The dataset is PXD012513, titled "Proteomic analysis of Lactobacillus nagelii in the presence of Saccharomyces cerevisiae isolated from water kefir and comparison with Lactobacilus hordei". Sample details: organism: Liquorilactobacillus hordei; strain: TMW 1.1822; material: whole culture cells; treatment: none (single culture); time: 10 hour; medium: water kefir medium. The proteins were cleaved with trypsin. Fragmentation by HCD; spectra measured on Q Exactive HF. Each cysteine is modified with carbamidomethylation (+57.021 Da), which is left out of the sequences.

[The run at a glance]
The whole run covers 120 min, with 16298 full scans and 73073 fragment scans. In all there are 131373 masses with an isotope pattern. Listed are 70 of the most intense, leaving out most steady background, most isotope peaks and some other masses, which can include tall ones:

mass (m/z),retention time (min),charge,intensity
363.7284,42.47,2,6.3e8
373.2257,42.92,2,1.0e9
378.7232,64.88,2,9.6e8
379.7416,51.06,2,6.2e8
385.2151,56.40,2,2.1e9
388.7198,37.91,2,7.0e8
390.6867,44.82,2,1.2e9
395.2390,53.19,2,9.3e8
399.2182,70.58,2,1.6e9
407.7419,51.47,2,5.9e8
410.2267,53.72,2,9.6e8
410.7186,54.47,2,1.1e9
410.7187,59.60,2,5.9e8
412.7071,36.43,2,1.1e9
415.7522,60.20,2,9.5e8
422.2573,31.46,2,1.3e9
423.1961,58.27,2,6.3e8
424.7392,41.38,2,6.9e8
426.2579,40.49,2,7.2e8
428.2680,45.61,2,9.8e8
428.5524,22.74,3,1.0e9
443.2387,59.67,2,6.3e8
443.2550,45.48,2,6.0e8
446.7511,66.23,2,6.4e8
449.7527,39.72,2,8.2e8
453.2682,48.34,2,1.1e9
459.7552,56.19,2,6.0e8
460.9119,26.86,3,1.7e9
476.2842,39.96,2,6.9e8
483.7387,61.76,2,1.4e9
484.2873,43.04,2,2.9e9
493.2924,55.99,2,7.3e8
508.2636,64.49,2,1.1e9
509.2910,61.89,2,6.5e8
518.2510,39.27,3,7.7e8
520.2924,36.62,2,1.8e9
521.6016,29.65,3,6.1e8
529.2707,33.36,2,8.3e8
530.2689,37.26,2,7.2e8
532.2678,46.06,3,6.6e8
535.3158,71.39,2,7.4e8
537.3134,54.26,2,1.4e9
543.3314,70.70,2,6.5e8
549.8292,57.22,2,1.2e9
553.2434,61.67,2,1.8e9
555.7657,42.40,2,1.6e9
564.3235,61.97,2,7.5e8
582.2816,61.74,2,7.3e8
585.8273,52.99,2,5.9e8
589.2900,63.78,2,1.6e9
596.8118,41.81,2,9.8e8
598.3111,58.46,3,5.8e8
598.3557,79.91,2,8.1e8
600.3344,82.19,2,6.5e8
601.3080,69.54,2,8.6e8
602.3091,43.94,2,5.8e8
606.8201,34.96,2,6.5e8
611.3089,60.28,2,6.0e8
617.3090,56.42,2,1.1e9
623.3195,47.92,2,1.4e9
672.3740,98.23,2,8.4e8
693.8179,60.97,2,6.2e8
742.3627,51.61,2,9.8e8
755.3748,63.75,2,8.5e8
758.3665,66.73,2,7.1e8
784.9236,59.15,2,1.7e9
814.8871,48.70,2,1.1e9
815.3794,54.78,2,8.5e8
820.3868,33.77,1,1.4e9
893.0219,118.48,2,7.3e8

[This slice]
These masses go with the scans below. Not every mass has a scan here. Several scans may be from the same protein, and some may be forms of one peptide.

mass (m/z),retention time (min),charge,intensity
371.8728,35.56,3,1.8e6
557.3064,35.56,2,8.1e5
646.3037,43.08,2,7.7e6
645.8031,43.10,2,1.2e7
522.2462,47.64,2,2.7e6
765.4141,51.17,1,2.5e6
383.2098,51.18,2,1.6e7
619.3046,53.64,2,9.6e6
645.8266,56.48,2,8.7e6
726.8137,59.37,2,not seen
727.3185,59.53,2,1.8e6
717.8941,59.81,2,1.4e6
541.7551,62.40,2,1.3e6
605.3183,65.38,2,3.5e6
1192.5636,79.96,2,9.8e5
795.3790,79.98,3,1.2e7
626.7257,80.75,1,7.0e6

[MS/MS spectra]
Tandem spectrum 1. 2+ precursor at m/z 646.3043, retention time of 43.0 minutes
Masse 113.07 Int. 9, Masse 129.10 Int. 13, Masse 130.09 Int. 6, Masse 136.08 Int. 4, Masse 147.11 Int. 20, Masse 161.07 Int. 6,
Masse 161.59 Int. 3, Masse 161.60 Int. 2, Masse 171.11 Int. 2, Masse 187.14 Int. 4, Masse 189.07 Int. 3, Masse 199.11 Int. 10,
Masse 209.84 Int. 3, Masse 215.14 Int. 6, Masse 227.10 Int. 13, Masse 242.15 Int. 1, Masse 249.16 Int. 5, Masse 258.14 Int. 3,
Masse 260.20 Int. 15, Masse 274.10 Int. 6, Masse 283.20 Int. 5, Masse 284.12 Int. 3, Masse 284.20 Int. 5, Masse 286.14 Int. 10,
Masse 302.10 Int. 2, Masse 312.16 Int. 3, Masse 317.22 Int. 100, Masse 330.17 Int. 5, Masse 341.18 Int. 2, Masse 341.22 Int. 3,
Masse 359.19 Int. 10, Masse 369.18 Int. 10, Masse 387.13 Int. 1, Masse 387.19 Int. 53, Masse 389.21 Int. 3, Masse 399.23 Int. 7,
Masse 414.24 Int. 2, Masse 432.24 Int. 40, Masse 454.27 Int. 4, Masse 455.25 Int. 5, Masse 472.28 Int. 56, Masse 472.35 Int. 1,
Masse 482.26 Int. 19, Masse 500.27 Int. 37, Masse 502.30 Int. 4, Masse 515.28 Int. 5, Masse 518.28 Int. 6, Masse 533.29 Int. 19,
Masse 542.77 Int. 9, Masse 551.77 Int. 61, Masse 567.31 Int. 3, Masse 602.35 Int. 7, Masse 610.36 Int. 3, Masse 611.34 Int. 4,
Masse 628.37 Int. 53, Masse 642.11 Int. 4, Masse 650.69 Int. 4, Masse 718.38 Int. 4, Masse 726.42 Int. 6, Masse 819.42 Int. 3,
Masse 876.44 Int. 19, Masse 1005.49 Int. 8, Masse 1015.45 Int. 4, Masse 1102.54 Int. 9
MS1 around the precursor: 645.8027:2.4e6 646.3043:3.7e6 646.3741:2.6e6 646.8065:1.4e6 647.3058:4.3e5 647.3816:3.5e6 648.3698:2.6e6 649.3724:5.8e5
Leading candidate: GMPEGTSELGGQK selected as M+1, 0.99
From: N-acetylglucosamine-6-phosphate deacetylase (BSQ49_02670, A0A3Q8CJT8, Liquorilactobacillus hordei)
Peak annotations: y1-H2O = 129.10, y1-NH3 = 130.09, y1 = 147.11, a2 = 161.07, b2 = 189.07, y2-NH3 = 258.14, PEG internal = 284.12, SEL-H2O internal = 312.16, SEL internal = 330.17, SELG internal = 387.19, y4 = 389.21, y5 = 502.30, y11-H2O^2 = 542.77, y11^2 = 551.77, y7 = 718.38, y8 = 819.42, y9 = 876.44, y10 = 1005.49, y11 = 1102.54

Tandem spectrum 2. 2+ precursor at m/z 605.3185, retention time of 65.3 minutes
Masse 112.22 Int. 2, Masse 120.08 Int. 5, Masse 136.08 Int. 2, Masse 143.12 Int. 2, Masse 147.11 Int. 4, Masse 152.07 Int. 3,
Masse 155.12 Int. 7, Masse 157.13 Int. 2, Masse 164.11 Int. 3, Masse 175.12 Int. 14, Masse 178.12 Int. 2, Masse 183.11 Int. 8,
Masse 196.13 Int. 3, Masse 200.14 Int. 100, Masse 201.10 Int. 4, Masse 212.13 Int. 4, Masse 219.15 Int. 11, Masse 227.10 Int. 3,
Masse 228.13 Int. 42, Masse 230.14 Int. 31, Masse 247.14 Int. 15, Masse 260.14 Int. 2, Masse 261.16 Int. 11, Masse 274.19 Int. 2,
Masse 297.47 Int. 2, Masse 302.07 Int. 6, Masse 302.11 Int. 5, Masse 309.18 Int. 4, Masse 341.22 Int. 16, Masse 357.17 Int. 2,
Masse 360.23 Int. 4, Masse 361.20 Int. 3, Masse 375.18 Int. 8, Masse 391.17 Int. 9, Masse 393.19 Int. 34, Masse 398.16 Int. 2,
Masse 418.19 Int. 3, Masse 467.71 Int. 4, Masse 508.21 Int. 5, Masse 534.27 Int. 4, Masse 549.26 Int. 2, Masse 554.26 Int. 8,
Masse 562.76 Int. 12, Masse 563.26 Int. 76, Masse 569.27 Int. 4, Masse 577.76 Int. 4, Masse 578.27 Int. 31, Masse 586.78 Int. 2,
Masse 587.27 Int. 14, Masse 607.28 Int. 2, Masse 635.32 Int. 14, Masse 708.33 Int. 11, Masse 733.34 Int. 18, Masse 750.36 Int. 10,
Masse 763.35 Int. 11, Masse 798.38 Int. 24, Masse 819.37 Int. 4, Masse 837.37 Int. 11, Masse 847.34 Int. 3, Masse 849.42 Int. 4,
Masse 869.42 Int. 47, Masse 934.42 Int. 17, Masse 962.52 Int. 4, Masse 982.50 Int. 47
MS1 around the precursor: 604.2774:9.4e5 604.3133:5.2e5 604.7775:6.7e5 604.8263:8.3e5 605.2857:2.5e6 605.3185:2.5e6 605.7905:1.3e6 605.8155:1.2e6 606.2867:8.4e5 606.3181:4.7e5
Leading candidate: NIIAYTGCGIK, 0.99
From: N-acetylglucosamine-6-phosphate deacetylase (BSQ49_02670, A0A3Q8CJT8, Liquorilactobacillus hordei)
Peak annotations: Imm-Y = 136.08, y1 = 147.11, a2 = 200.14, b2 = 228.13, b3 = 341.22, y5 = 534.27, y6 = 635.32, y7 = 798.38, y8 = 869.42, y9 = 982.50

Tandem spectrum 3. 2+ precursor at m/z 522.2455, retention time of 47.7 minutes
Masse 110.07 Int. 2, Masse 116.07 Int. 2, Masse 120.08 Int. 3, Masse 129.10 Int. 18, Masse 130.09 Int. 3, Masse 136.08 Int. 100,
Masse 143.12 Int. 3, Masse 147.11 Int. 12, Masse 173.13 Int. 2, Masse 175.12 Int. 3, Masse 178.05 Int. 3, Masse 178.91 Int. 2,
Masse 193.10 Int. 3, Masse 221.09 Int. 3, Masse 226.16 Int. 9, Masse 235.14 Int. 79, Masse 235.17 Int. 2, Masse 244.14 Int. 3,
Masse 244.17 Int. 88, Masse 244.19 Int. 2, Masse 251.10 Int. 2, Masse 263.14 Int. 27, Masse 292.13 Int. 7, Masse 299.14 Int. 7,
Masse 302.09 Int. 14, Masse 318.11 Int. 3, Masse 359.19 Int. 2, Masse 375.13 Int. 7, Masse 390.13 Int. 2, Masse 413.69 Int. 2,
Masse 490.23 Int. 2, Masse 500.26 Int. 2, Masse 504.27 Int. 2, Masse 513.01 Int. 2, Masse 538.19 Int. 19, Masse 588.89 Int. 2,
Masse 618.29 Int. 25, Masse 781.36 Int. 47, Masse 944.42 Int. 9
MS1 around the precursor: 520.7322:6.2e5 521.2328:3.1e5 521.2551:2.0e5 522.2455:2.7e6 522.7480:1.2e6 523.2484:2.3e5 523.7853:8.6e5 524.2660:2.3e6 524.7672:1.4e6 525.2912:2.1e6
Leading candidate: VYYGAMDPK, 0.99
From: tRNA-specific adenosine deaminase (tadA, A0A3Q8CTQ5, Liquorilactobacillus hordei)
Peak annotations: y1-H2O = 129.10, y1-NH3 = 130.09, Imm-Y = 136.08, y1 = 147.11, YG-CO internal = 193.10, YG internal = 221.09, y2-H2O = 226.16, a2 = 235.14, y2 = 244.17, b2 = 263.14, YGA internal = 292.13, AMD internal = 318.11, y3 = 359.19, GAMD internal = 375.13, y4 = 490.23, y6 = 618.29, y7 = 781.36, y8 = 944.42

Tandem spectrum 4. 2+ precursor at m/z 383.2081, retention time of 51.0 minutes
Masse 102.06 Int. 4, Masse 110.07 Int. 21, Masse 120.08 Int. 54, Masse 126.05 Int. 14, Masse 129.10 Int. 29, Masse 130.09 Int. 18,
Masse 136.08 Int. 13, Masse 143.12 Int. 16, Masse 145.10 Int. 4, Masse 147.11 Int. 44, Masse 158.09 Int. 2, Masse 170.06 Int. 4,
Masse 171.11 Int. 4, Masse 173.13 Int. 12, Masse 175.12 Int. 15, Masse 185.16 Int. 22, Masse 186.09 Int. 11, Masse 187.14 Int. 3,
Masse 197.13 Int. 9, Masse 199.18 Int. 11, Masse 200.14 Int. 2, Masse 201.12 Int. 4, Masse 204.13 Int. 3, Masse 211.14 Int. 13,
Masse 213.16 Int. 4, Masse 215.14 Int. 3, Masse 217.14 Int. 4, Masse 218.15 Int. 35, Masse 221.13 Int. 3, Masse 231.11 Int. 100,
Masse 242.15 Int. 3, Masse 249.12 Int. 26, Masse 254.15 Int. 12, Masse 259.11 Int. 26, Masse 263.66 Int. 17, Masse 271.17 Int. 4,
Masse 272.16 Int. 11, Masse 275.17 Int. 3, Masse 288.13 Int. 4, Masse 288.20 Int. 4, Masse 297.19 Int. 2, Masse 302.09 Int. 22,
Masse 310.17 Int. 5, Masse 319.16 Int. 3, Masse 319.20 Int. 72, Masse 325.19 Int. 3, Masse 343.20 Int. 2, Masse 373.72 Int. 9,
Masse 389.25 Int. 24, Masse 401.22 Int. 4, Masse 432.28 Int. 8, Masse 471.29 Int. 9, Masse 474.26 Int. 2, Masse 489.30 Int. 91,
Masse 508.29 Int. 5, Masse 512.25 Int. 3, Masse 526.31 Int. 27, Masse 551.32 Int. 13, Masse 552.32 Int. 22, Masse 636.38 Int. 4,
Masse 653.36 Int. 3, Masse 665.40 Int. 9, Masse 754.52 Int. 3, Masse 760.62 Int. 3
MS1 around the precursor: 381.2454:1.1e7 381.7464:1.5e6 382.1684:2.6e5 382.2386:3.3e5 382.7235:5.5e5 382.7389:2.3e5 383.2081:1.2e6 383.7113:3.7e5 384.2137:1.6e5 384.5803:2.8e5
Leading candidate: EFGLTAK, 0.90
From: N-acetylglucosamine-6-phosphate deacetylase (BSQ49_02670, A0A3Q8CJT8, Liquorilactobacillus hordei)
Peak annotations: a1 = 102.06, Imm-F = 120.08, y1-H2O = 129.10, y1-NH3 = 130.09, GL-CO internal = 143.12, y1 = 147.11, GL internal = 171.11, LT-CO internal = 187.14, LT-H2O internal = 197.13, y2-H2O = 200.14, y2-NH3 = 201.12, LT internal = 215.14, y2 = 218.15, a2 = 249.12, GLT-H2O internal = 254.15, b2-H2O = 259.11, GLT internal = 272.16, y6-NH3^2 = 310.17, y3 = 319.20, GLTA internal = 343.20, y4 = 432.28, y5-H2O = 471.29, y5 = 489.30, y6 = 636.38

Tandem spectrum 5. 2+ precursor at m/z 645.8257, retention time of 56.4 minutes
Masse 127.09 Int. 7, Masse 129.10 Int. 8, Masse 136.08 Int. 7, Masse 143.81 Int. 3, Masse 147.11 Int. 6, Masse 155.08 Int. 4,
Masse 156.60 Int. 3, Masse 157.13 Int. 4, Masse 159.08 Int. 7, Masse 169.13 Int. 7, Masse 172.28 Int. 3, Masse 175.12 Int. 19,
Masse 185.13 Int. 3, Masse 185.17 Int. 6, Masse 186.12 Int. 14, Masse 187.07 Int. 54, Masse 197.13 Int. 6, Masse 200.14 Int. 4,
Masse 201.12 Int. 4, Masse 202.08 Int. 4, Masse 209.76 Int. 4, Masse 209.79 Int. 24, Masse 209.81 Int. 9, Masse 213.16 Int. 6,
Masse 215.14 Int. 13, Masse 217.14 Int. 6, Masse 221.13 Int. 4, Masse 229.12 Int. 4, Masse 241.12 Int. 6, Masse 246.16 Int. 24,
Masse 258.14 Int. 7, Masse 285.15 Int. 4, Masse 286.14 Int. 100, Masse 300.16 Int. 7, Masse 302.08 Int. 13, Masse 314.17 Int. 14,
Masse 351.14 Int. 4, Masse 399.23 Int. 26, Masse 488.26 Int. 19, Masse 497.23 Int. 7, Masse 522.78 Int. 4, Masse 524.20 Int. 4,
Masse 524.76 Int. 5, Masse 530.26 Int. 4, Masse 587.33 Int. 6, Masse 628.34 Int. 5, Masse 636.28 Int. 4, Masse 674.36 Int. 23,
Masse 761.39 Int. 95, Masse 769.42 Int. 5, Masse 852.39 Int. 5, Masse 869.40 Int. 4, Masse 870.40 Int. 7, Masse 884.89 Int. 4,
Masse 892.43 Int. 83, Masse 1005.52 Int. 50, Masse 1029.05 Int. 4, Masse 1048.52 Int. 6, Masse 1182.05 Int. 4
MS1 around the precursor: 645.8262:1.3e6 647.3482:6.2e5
Leading candidate: DAVLMSSVNQAR, 0.99
From: N-acetylglucosamine-6-phosphate deacetylase (BSQ49_02670, A0A3Q8CJT8, Liquorilactobacillus hordei)
Peak annotations: a2 = 159.08, y1 = 175.12, VL-CO internal = 185.17, b2 = 187.07, VL internal = 213.16, y2 = 246.16, a3 = 258.14, b3 = 286.14, b4 = 399.23, y4 = 488.26, y5 = 587.33, y6 = 674.36, y7 = 761.39, y8 = 892.43, y9 = 1005.52

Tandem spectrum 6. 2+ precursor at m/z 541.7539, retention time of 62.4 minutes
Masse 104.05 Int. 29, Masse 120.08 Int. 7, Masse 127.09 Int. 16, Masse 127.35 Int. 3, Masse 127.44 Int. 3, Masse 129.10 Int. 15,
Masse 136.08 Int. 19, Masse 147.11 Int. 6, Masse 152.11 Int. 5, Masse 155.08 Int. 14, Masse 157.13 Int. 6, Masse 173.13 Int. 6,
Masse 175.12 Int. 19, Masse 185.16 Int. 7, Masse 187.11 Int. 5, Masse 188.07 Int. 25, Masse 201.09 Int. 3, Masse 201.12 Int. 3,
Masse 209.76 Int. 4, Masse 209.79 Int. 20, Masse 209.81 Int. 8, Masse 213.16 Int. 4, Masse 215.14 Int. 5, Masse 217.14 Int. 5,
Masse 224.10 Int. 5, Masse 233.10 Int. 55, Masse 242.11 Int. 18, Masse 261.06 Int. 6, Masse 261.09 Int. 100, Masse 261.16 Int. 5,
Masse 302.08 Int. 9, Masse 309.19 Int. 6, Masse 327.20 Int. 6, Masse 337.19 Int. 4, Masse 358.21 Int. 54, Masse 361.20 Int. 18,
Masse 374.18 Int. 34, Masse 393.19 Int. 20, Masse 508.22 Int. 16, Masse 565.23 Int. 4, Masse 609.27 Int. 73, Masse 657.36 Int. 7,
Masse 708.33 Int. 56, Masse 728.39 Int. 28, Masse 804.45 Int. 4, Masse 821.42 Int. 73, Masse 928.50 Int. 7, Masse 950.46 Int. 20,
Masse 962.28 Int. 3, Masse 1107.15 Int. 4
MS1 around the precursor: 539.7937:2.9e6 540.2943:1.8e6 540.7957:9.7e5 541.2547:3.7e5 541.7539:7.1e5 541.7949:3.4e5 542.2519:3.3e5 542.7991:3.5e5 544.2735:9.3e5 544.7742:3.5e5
Leading candidate: MELVTDSMR selected as M+1, 0.99
From: N-acetylglucosamine-6-phosphate deacetylase (BSQ49_02670, A0A3Q8CJT8, Liquorilactobacillus hordei)
Peak annotations: Imm-M = 104.05, VT-CO internal = 173.13, y1 = 175.12, LV-CO internal = 185.16, VT internal = 201.12, LV internal = 213.16, a2 = 233.10, b2 = 261.09, b3 = 374.18, y3 = 393.19, y4 = 508.22, y5 = 609.27, y6 = 708.33, y7 = 821.42, y8 = 950.46

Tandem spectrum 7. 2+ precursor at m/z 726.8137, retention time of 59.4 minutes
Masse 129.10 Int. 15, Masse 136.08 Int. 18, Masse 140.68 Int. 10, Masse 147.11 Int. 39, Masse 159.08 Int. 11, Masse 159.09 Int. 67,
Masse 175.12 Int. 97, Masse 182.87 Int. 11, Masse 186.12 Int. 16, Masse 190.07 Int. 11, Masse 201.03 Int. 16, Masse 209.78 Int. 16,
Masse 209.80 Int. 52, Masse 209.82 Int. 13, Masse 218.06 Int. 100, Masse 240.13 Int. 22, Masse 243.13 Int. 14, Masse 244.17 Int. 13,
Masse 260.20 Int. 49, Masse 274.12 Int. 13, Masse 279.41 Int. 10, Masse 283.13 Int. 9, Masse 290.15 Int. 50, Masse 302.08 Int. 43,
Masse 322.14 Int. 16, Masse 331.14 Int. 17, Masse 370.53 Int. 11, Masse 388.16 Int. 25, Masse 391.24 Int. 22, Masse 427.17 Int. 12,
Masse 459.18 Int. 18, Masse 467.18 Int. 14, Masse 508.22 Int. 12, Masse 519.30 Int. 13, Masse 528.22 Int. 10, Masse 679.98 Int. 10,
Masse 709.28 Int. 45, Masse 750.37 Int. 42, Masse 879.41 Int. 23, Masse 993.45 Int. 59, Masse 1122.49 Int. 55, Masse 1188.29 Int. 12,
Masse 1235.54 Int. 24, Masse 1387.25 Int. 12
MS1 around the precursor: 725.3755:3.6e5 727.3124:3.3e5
Leading candidate: GCLENECAQMLK, 0.99
From: tRNA-specific adenosine deaminase (tadA, A0A3Q8CTQ5, Liquorilactobacillus hordei)
Peak annotations: y1-H2O = 129.10, y1 = 147.11, a2 = 190.07, b2 = 218.06, y2 = 260.20, b3 = 331.14, y3 = 391.24, y4 = 519.30, y6 = 750.37, y7 = 879.41, y8 = 993.45, y9 = 1122.49

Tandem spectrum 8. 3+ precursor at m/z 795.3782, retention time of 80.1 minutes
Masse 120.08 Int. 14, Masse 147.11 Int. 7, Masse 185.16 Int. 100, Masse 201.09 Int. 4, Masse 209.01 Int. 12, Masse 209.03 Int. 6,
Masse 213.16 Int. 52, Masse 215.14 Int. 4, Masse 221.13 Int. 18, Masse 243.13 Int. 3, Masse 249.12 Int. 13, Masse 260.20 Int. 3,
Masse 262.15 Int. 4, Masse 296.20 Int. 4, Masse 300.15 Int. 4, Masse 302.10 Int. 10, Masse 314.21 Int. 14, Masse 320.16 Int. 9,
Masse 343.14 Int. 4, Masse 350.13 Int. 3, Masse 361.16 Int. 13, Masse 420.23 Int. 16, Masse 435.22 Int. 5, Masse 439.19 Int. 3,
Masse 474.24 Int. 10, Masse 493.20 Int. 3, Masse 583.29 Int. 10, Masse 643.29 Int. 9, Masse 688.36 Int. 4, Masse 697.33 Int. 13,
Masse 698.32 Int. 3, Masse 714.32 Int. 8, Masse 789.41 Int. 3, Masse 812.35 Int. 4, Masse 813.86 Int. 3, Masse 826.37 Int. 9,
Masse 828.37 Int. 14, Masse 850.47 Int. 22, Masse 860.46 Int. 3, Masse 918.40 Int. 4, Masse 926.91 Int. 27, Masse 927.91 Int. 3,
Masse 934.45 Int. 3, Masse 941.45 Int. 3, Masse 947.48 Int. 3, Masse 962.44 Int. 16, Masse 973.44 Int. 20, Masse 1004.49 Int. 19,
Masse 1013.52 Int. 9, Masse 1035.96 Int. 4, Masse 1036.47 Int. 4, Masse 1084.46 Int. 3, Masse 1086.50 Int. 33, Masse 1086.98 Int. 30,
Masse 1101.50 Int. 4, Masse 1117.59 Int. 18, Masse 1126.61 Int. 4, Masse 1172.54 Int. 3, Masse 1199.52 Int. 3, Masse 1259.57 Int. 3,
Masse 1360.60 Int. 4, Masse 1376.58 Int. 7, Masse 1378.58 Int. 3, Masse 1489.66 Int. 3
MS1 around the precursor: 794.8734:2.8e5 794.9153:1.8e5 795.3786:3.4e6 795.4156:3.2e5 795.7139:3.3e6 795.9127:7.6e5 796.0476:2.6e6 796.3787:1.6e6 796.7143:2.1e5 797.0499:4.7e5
Leading candidate: LVTFAPEHETSAQFENYCLK, 0.99
From: N-acetylglucosamine-6-phosphate deacetylase (BSQ49_02670, A0A3Q8CJT8, Liquorilactobacillus hordei)
Peak annotations: Imm-F = 120.08, y1 = 147.11, a2 = 185.16, b2 = 213.16, TF-CO internal = 221.13, TF internal = 249.12, y2 = 260.20, b3-H2O = 296.20, b3 = 314.21, TFA internal = 320.16, y3 = 420.23, PEHE internal = 493.20, y4 = 583.29, y5 = 697.33, y13^2 = 813.86, y6 = 826.37, y15-NH3^2 = 918.40, y15^2 = 926.91, y16^2 = 962.44, y7 = 973.44, y17^2 = 1035.96, y8-NH3 = 1084.46, y18^2 = 1086.50, y8 = 1101.50, y9 = 1172.54, y10 = 1259.57, y11 = 1360.60, y12 = 1489.66

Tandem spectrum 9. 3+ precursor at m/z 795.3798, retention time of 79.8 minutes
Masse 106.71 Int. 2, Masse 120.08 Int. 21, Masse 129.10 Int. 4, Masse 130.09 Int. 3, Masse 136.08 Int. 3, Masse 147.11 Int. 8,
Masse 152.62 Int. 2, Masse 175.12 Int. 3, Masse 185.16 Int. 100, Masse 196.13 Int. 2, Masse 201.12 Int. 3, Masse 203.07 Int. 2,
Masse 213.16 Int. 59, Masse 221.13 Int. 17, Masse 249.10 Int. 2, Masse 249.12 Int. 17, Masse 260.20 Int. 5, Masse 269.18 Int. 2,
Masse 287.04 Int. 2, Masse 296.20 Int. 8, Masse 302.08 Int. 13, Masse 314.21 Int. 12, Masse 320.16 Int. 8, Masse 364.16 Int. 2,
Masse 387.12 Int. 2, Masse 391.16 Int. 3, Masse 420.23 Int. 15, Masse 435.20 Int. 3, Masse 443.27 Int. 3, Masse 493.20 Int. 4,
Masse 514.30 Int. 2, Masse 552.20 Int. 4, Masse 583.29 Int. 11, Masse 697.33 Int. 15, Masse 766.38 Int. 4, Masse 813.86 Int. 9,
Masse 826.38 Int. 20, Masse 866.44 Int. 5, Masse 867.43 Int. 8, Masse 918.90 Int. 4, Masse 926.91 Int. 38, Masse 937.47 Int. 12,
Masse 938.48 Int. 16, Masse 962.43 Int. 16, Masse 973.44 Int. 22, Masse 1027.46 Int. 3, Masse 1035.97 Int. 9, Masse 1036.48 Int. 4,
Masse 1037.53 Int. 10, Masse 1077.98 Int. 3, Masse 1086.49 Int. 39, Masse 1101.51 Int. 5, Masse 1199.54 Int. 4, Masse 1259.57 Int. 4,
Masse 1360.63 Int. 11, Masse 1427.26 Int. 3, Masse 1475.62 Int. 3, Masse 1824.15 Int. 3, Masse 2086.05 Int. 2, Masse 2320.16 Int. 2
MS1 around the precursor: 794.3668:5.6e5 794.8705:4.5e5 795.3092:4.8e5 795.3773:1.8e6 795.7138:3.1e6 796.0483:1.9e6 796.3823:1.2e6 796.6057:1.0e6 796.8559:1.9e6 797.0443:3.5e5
Same precursor as scan 8 and at about the same time. The peaks in common include scan 8's y7, y8, y10, y13^2, y15^2, y16^2, y17^2 and y18^2.
Leading candidate: LVTFAPEHETSAQFENYCLK, 0.99
From: N-acetylglucosamine-6-phosphate deacetylase (BSQ49_02670, A0A3Q8CJT8, Liquorilactobacillus hordei)
Peak annotations: Imm-F = 120.08, y1-H2O = 129.10, y1-NH3 = 130.09, Imm-Y = 136.08, y1 = 147.11, a2 = 185.16, VT internal = 201.12, b2 = 213.16, TF-CO internal = 221.13, TF internal = 249.12, y2 = 260.20, b3-H2O = 296.20, b3 = 314.21, TFA internal = 320.16, PEH internal = 364.16, FEN internal = 391.16, y3 = 420.23, APEH internal = 435.20, b4-H2O = 443.27, b5-H2O = 514.30, y4 = 583.29, y5 = 697.33, y13^2 = 813.86, y6 = 826.38, y15^2 = 926.91, y16^2 = 962.43, y7 = 973.44, y17-NH3^2 = 1027.46, y17^2 = 1035.97, y18-NH3^2 = 1077.98, y18^2 = 1086.49, y8 = 1101.51, y10 = 1259.57, y11 = 1360.63

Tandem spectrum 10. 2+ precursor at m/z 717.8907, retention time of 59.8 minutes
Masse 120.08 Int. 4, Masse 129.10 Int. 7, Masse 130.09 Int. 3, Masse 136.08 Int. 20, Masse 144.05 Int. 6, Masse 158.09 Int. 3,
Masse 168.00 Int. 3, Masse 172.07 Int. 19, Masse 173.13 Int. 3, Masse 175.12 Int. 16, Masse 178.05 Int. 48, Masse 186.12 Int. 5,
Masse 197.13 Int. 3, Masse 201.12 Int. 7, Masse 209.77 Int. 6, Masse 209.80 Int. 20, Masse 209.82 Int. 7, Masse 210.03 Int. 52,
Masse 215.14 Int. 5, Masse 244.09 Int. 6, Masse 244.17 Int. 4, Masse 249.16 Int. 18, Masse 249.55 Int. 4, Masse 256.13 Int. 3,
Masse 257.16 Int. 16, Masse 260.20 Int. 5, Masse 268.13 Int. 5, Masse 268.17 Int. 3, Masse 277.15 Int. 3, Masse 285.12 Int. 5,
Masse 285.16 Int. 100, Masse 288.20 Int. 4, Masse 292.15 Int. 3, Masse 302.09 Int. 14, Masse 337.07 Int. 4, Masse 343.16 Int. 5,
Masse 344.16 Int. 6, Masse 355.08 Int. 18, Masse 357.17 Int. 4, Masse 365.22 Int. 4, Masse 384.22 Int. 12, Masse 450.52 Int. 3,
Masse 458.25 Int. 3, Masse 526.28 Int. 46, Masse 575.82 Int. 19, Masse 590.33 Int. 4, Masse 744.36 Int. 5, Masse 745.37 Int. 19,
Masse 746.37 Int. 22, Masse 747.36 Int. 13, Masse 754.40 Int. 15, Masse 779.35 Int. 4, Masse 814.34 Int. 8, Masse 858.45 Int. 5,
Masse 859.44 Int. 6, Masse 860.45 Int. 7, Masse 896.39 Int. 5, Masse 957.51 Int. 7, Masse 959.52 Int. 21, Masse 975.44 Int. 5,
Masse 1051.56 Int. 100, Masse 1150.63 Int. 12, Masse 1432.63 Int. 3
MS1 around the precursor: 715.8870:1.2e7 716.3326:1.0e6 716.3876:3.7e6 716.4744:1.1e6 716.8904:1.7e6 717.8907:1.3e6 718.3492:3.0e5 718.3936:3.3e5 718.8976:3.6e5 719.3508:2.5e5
Leading candidate: NGIVPSIGHSNALR, 0.90
From: N-acetylglucosamine-6-phosphate deacetylase (BSQ49_02670, A0A3Q8CJT8, Liquorilactobacillus hordei)
Peak annotations: y1-NH3 = 158.09, b2 = 172.07, SI-CO internal = 173.13, y1 = 175.12, VP internal = 197.13, SI internal = 201.12, a3 = 257.16, b3-NH3 = 268.13, b3 = 285.16, y2 = 288.20, b4 = 384.22, y10^2 = 526.28, y11^2 = 575.82, y7 = 754.40, b9-NH3 = 858.45, y10 = 1051.56, y11 = 1150.63

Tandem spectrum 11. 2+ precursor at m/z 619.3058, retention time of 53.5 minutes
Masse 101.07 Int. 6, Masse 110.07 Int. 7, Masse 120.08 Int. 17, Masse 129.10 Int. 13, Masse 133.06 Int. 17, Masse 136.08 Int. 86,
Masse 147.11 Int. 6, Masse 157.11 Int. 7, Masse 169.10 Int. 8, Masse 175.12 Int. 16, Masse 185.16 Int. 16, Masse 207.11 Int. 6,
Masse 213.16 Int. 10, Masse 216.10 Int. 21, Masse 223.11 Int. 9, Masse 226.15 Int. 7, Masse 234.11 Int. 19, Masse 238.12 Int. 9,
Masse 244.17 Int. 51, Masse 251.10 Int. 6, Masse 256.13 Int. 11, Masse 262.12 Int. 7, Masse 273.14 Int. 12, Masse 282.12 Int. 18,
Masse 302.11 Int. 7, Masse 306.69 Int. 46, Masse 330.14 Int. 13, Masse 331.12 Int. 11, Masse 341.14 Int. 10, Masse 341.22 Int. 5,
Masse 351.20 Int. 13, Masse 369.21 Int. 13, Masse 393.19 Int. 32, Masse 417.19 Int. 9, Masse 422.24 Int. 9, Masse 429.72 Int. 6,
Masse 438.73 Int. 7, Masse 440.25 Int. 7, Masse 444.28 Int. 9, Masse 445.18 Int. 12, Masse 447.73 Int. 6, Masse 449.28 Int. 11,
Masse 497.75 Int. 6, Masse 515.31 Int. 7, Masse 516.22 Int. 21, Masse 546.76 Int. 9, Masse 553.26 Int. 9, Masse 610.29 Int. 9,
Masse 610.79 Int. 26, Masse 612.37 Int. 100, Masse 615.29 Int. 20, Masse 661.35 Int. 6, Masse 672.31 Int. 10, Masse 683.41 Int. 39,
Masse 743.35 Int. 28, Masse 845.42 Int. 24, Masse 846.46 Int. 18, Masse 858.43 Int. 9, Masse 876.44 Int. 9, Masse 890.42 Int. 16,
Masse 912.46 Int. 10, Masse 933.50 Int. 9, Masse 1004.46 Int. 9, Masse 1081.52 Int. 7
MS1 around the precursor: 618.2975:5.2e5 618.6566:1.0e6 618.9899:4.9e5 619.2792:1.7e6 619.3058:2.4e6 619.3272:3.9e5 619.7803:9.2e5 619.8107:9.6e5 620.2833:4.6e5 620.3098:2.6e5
Leading candidate: RMELVTDSMR, 0.90
From: N-acetylglucosamine-6-phosphate deacetylase (BSQ49_02670, A0A3Q8CJT8, Liquorilactobacillus hordei)
Peak annotations: y1-H2O = 157.11, y1 = 175.12, y3 = 393.19, b3 = 417.19, precursor-NH3^2 = 610.79, b7 = 845.42, y9 = 1081.52

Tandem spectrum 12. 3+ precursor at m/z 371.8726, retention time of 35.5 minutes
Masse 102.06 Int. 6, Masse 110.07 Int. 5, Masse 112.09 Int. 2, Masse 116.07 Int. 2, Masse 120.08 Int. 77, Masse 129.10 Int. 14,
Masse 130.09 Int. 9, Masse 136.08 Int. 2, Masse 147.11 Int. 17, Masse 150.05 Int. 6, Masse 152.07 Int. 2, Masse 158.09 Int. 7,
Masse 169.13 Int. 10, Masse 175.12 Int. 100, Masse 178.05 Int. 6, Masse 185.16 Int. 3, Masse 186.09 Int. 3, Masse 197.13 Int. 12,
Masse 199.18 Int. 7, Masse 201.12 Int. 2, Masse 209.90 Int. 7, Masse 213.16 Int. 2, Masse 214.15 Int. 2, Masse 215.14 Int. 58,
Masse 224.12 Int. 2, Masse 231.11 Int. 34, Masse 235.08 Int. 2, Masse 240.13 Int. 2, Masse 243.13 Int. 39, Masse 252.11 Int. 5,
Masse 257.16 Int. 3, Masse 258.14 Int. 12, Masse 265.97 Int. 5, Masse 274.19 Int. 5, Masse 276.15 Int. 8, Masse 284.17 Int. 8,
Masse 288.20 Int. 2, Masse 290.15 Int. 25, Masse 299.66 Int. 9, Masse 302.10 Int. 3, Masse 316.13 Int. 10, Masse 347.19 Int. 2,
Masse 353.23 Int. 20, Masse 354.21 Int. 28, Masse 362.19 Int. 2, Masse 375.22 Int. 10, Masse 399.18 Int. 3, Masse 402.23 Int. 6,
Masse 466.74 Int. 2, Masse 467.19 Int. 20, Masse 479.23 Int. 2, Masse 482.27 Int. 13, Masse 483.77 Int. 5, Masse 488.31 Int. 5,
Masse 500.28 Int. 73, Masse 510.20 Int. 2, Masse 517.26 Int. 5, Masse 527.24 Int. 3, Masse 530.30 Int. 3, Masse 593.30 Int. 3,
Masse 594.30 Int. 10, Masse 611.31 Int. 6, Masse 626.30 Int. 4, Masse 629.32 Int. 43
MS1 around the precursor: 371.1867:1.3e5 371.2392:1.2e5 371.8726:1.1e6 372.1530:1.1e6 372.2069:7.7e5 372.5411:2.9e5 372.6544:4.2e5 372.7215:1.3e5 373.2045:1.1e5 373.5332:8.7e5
Leading candidate: FNHQVIVEK, 0.99
From: tRNA-specific adenosine deaminase (tadA, A0A3Q8CTQ5, Liquorilactobacillus hordei)
Peak annotations: Imm-E = 102.06, Imm-H = 110.07, Imm-F = 120.08, y1-H2O = 129.10, y1-NH3 = 130.09, y1 = 147.11, y2-H2O = 258.14, y2 = 276.15, y3 = 375.22, b3 = 399.18, y8^2 = 483.77, y4 = 488.31, b4-NH3 = 510.20, b4 = 527.24, b5 = 626.30

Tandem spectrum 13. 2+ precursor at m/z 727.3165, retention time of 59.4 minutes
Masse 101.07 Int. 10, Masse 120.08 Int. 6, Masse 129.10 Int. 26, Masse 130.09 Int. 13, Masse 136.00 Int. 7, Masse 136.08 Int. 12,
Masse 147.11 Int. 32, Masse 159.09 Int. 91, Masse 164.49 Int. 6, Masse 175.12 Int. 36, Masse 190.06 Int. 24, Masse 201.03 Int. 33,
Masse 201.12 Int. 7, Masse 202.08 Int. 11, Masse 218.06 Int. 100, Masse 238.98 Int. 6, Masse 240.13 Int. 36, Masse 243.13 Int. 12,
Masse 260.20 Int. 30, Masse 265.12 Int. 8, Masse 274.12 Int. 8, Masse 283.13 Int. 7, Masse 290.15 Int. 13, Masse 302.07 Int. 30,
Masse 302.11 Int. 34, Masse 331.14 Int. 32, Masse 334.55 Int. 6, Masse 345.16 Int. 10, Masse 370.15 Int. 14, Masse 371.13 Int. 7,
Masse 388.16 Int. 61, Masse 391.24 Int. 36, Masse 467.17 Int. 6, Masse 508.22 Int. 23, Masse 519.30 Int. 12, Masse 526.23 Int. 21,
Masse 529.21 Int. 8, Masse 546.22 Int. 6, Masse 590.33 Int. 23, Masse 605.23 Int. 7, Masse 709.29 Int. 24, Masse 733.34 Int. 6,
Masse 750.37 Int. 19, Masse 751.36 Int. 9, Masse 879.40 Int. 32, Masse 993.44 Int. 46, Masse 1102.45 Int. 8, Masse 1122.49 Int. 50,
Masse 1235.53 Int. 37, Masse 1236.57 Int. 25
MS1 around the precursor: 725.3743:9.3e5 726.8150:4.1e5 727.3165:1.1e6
Leading candidate: GCLENECAQMLK selected as M+1, 0.99
From: tRNA-specific adenosine deaminase (tadA, A0A3Q8CTQ5, Liquorilactobacillus hordei)
Peak annotations: Imm-Q = 101.07, y1-H2O = 129.10, y1-NH3 = 130.09, y1 = 147.11, a2 = 190.06, b2 = 218.06, LE internal = 243.13, y2 = 260.20, CL internal = 274.12, b3 = 331.14, y3 = 391.24, y4 = 519.30, y5 = 590.33, y6-NH3 = 733.34, y6 = 750.37, y7 = 879.40, y8 = 993.44, y9 = 1122.49

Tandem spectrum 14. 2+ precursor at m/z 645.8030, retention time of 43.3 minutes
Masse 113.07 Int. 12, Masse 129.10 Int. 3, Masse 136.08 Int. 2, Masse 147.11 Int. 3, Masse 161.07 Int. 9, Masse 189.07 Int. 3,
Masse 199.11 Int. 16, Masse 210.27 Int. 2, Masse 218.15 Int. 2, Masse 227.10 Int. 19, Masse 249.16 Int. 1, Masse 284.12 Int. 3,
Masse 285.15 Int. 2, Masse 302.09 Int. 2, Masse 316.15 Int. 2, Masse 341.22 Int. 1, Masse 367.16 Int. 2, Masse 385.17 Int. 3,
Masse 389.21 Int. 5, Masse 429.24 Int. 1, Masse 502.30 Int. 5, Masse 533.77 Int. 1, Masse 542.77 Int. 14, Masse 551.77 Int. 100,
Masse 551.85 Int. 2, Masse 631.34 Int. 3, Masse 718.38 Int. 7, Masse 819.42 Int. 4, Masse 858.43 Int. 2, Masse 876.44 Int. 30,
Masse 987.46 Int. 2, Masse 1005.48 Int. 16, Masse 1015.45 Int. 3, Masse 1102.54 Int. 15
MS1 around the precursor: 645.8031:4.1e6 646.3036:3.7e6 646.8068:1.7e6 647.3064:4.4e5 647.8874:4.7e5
Leading candidate: GMPEGTSELGGQK, 0.99
From: N-acetylglucosamine-6-phosphate deacetylase (BSQ49_02670, A0A3Q8CJT8, Liquorilactobacillus hordei)
Peak annotations: y1-H2O = 129.10, y1 = 147.11, a2 = 161.07, b2 = 189.07, PE-CO internal = 199.11, PE internal = 227.10, PEG internal = 284.12, PEGT internal = 385.17, y4 = 389.21, y5 = 502.30, y11-H2O^2 = 542.77, y11^2 = 551.77, y6 = 631.34, y7 = 718.38, y8 = 819.42, y9-H2O = 858.43, y9 = 876.44, y10-H2O = 987.46, y10 = 1005.48, y11 = 1102.54

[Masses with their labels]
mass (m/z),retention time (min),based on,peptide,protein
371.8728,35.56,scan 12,FNHQVIVEK,tadA
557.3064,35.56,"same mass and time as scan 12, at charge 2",FNHQVIVEK,tadA
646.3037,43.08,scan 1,GMPEGTSELGGQK selected as M+1,N-acetylglucosamine-6-phosphate deacetylase (A0A3Q8CJT8)
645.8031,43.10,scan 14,GMPEGTSELGGQK,N-acetylglucosamine-6-phosphate deacetylase (A0A3Q8CJT8)
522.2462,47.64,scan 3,VYYGAMDPK,tadA
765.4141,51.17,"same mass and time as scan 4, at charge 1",EFGLTAK,N-acetylglucosamine-6-phosphate deacetylase (A0A3Q8CJT8)
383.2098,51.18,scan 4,EFGLTAK,N-acetylglucosamine-6-phosphate deacetylase (A0A3Q8CJT8)
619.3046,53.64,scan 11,RMELVTDSMR,N-acetylglucosamine-6-phosphate deacetylase (A0A3Q8CJT8)
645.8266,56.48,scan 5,DAVLMSSVNQAR,N-acetylglucosamine-6-phosphate deacetylase (A0A3Q8CJT8)
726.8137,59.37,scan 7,GCLENECAQMLK,tadA
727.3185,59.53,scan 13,GCLENECAQMLK selected as M+1,tadA
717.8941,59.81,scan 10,NGIVPSIGHSNALR,N-acetylglucosamine-6-phosphate deacetylase (A0A3Q8CJT8)
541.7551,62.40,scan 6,MELVTDSMR selected as M+1,N-acetylglucosamine-6-phosphate deacetylase (A0A3Q8CJT8)
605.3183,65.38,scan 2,NIIAYTGCGIK,N-acetylglucosamine-6-phosphate deacetylase (A0A3Q8CJT8)
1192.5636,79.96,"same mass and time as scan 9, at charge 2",LVTFAPEHETSAQFENYCLK,N-acetylglucosamine-6-phosphate deacetylase (A0A3Q8CJT8)
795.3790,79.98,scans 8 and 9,LVTFAPEHETSAQFENYCLK,N-acetylglucosamine-6-phosphate deacetylase (A0A3Q8CJT8)
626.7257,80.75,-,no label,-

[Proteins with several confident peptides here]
- Scans 1, 2, 4, 5, 6, 8, 9, 10, 11 and 14: 8 peptides of N-acetylglucosamine-6-phosphate deacetylase (BSQ49_02670, A0A3Q8CJT8, Liquorilactobacillus hordei). These scans cover residues 167-200, 265-274, 277-289 and 317-346 of its 378 residues.
- Scans 3, 7, 12 and 13: 3 peptides of tRNA-specific adenosine deaminase (tadA, A0A3Q8CTQ5, Liquorilactobacillus hordei). These scans cover residues 91-99 and 115-135 of its 152 residues.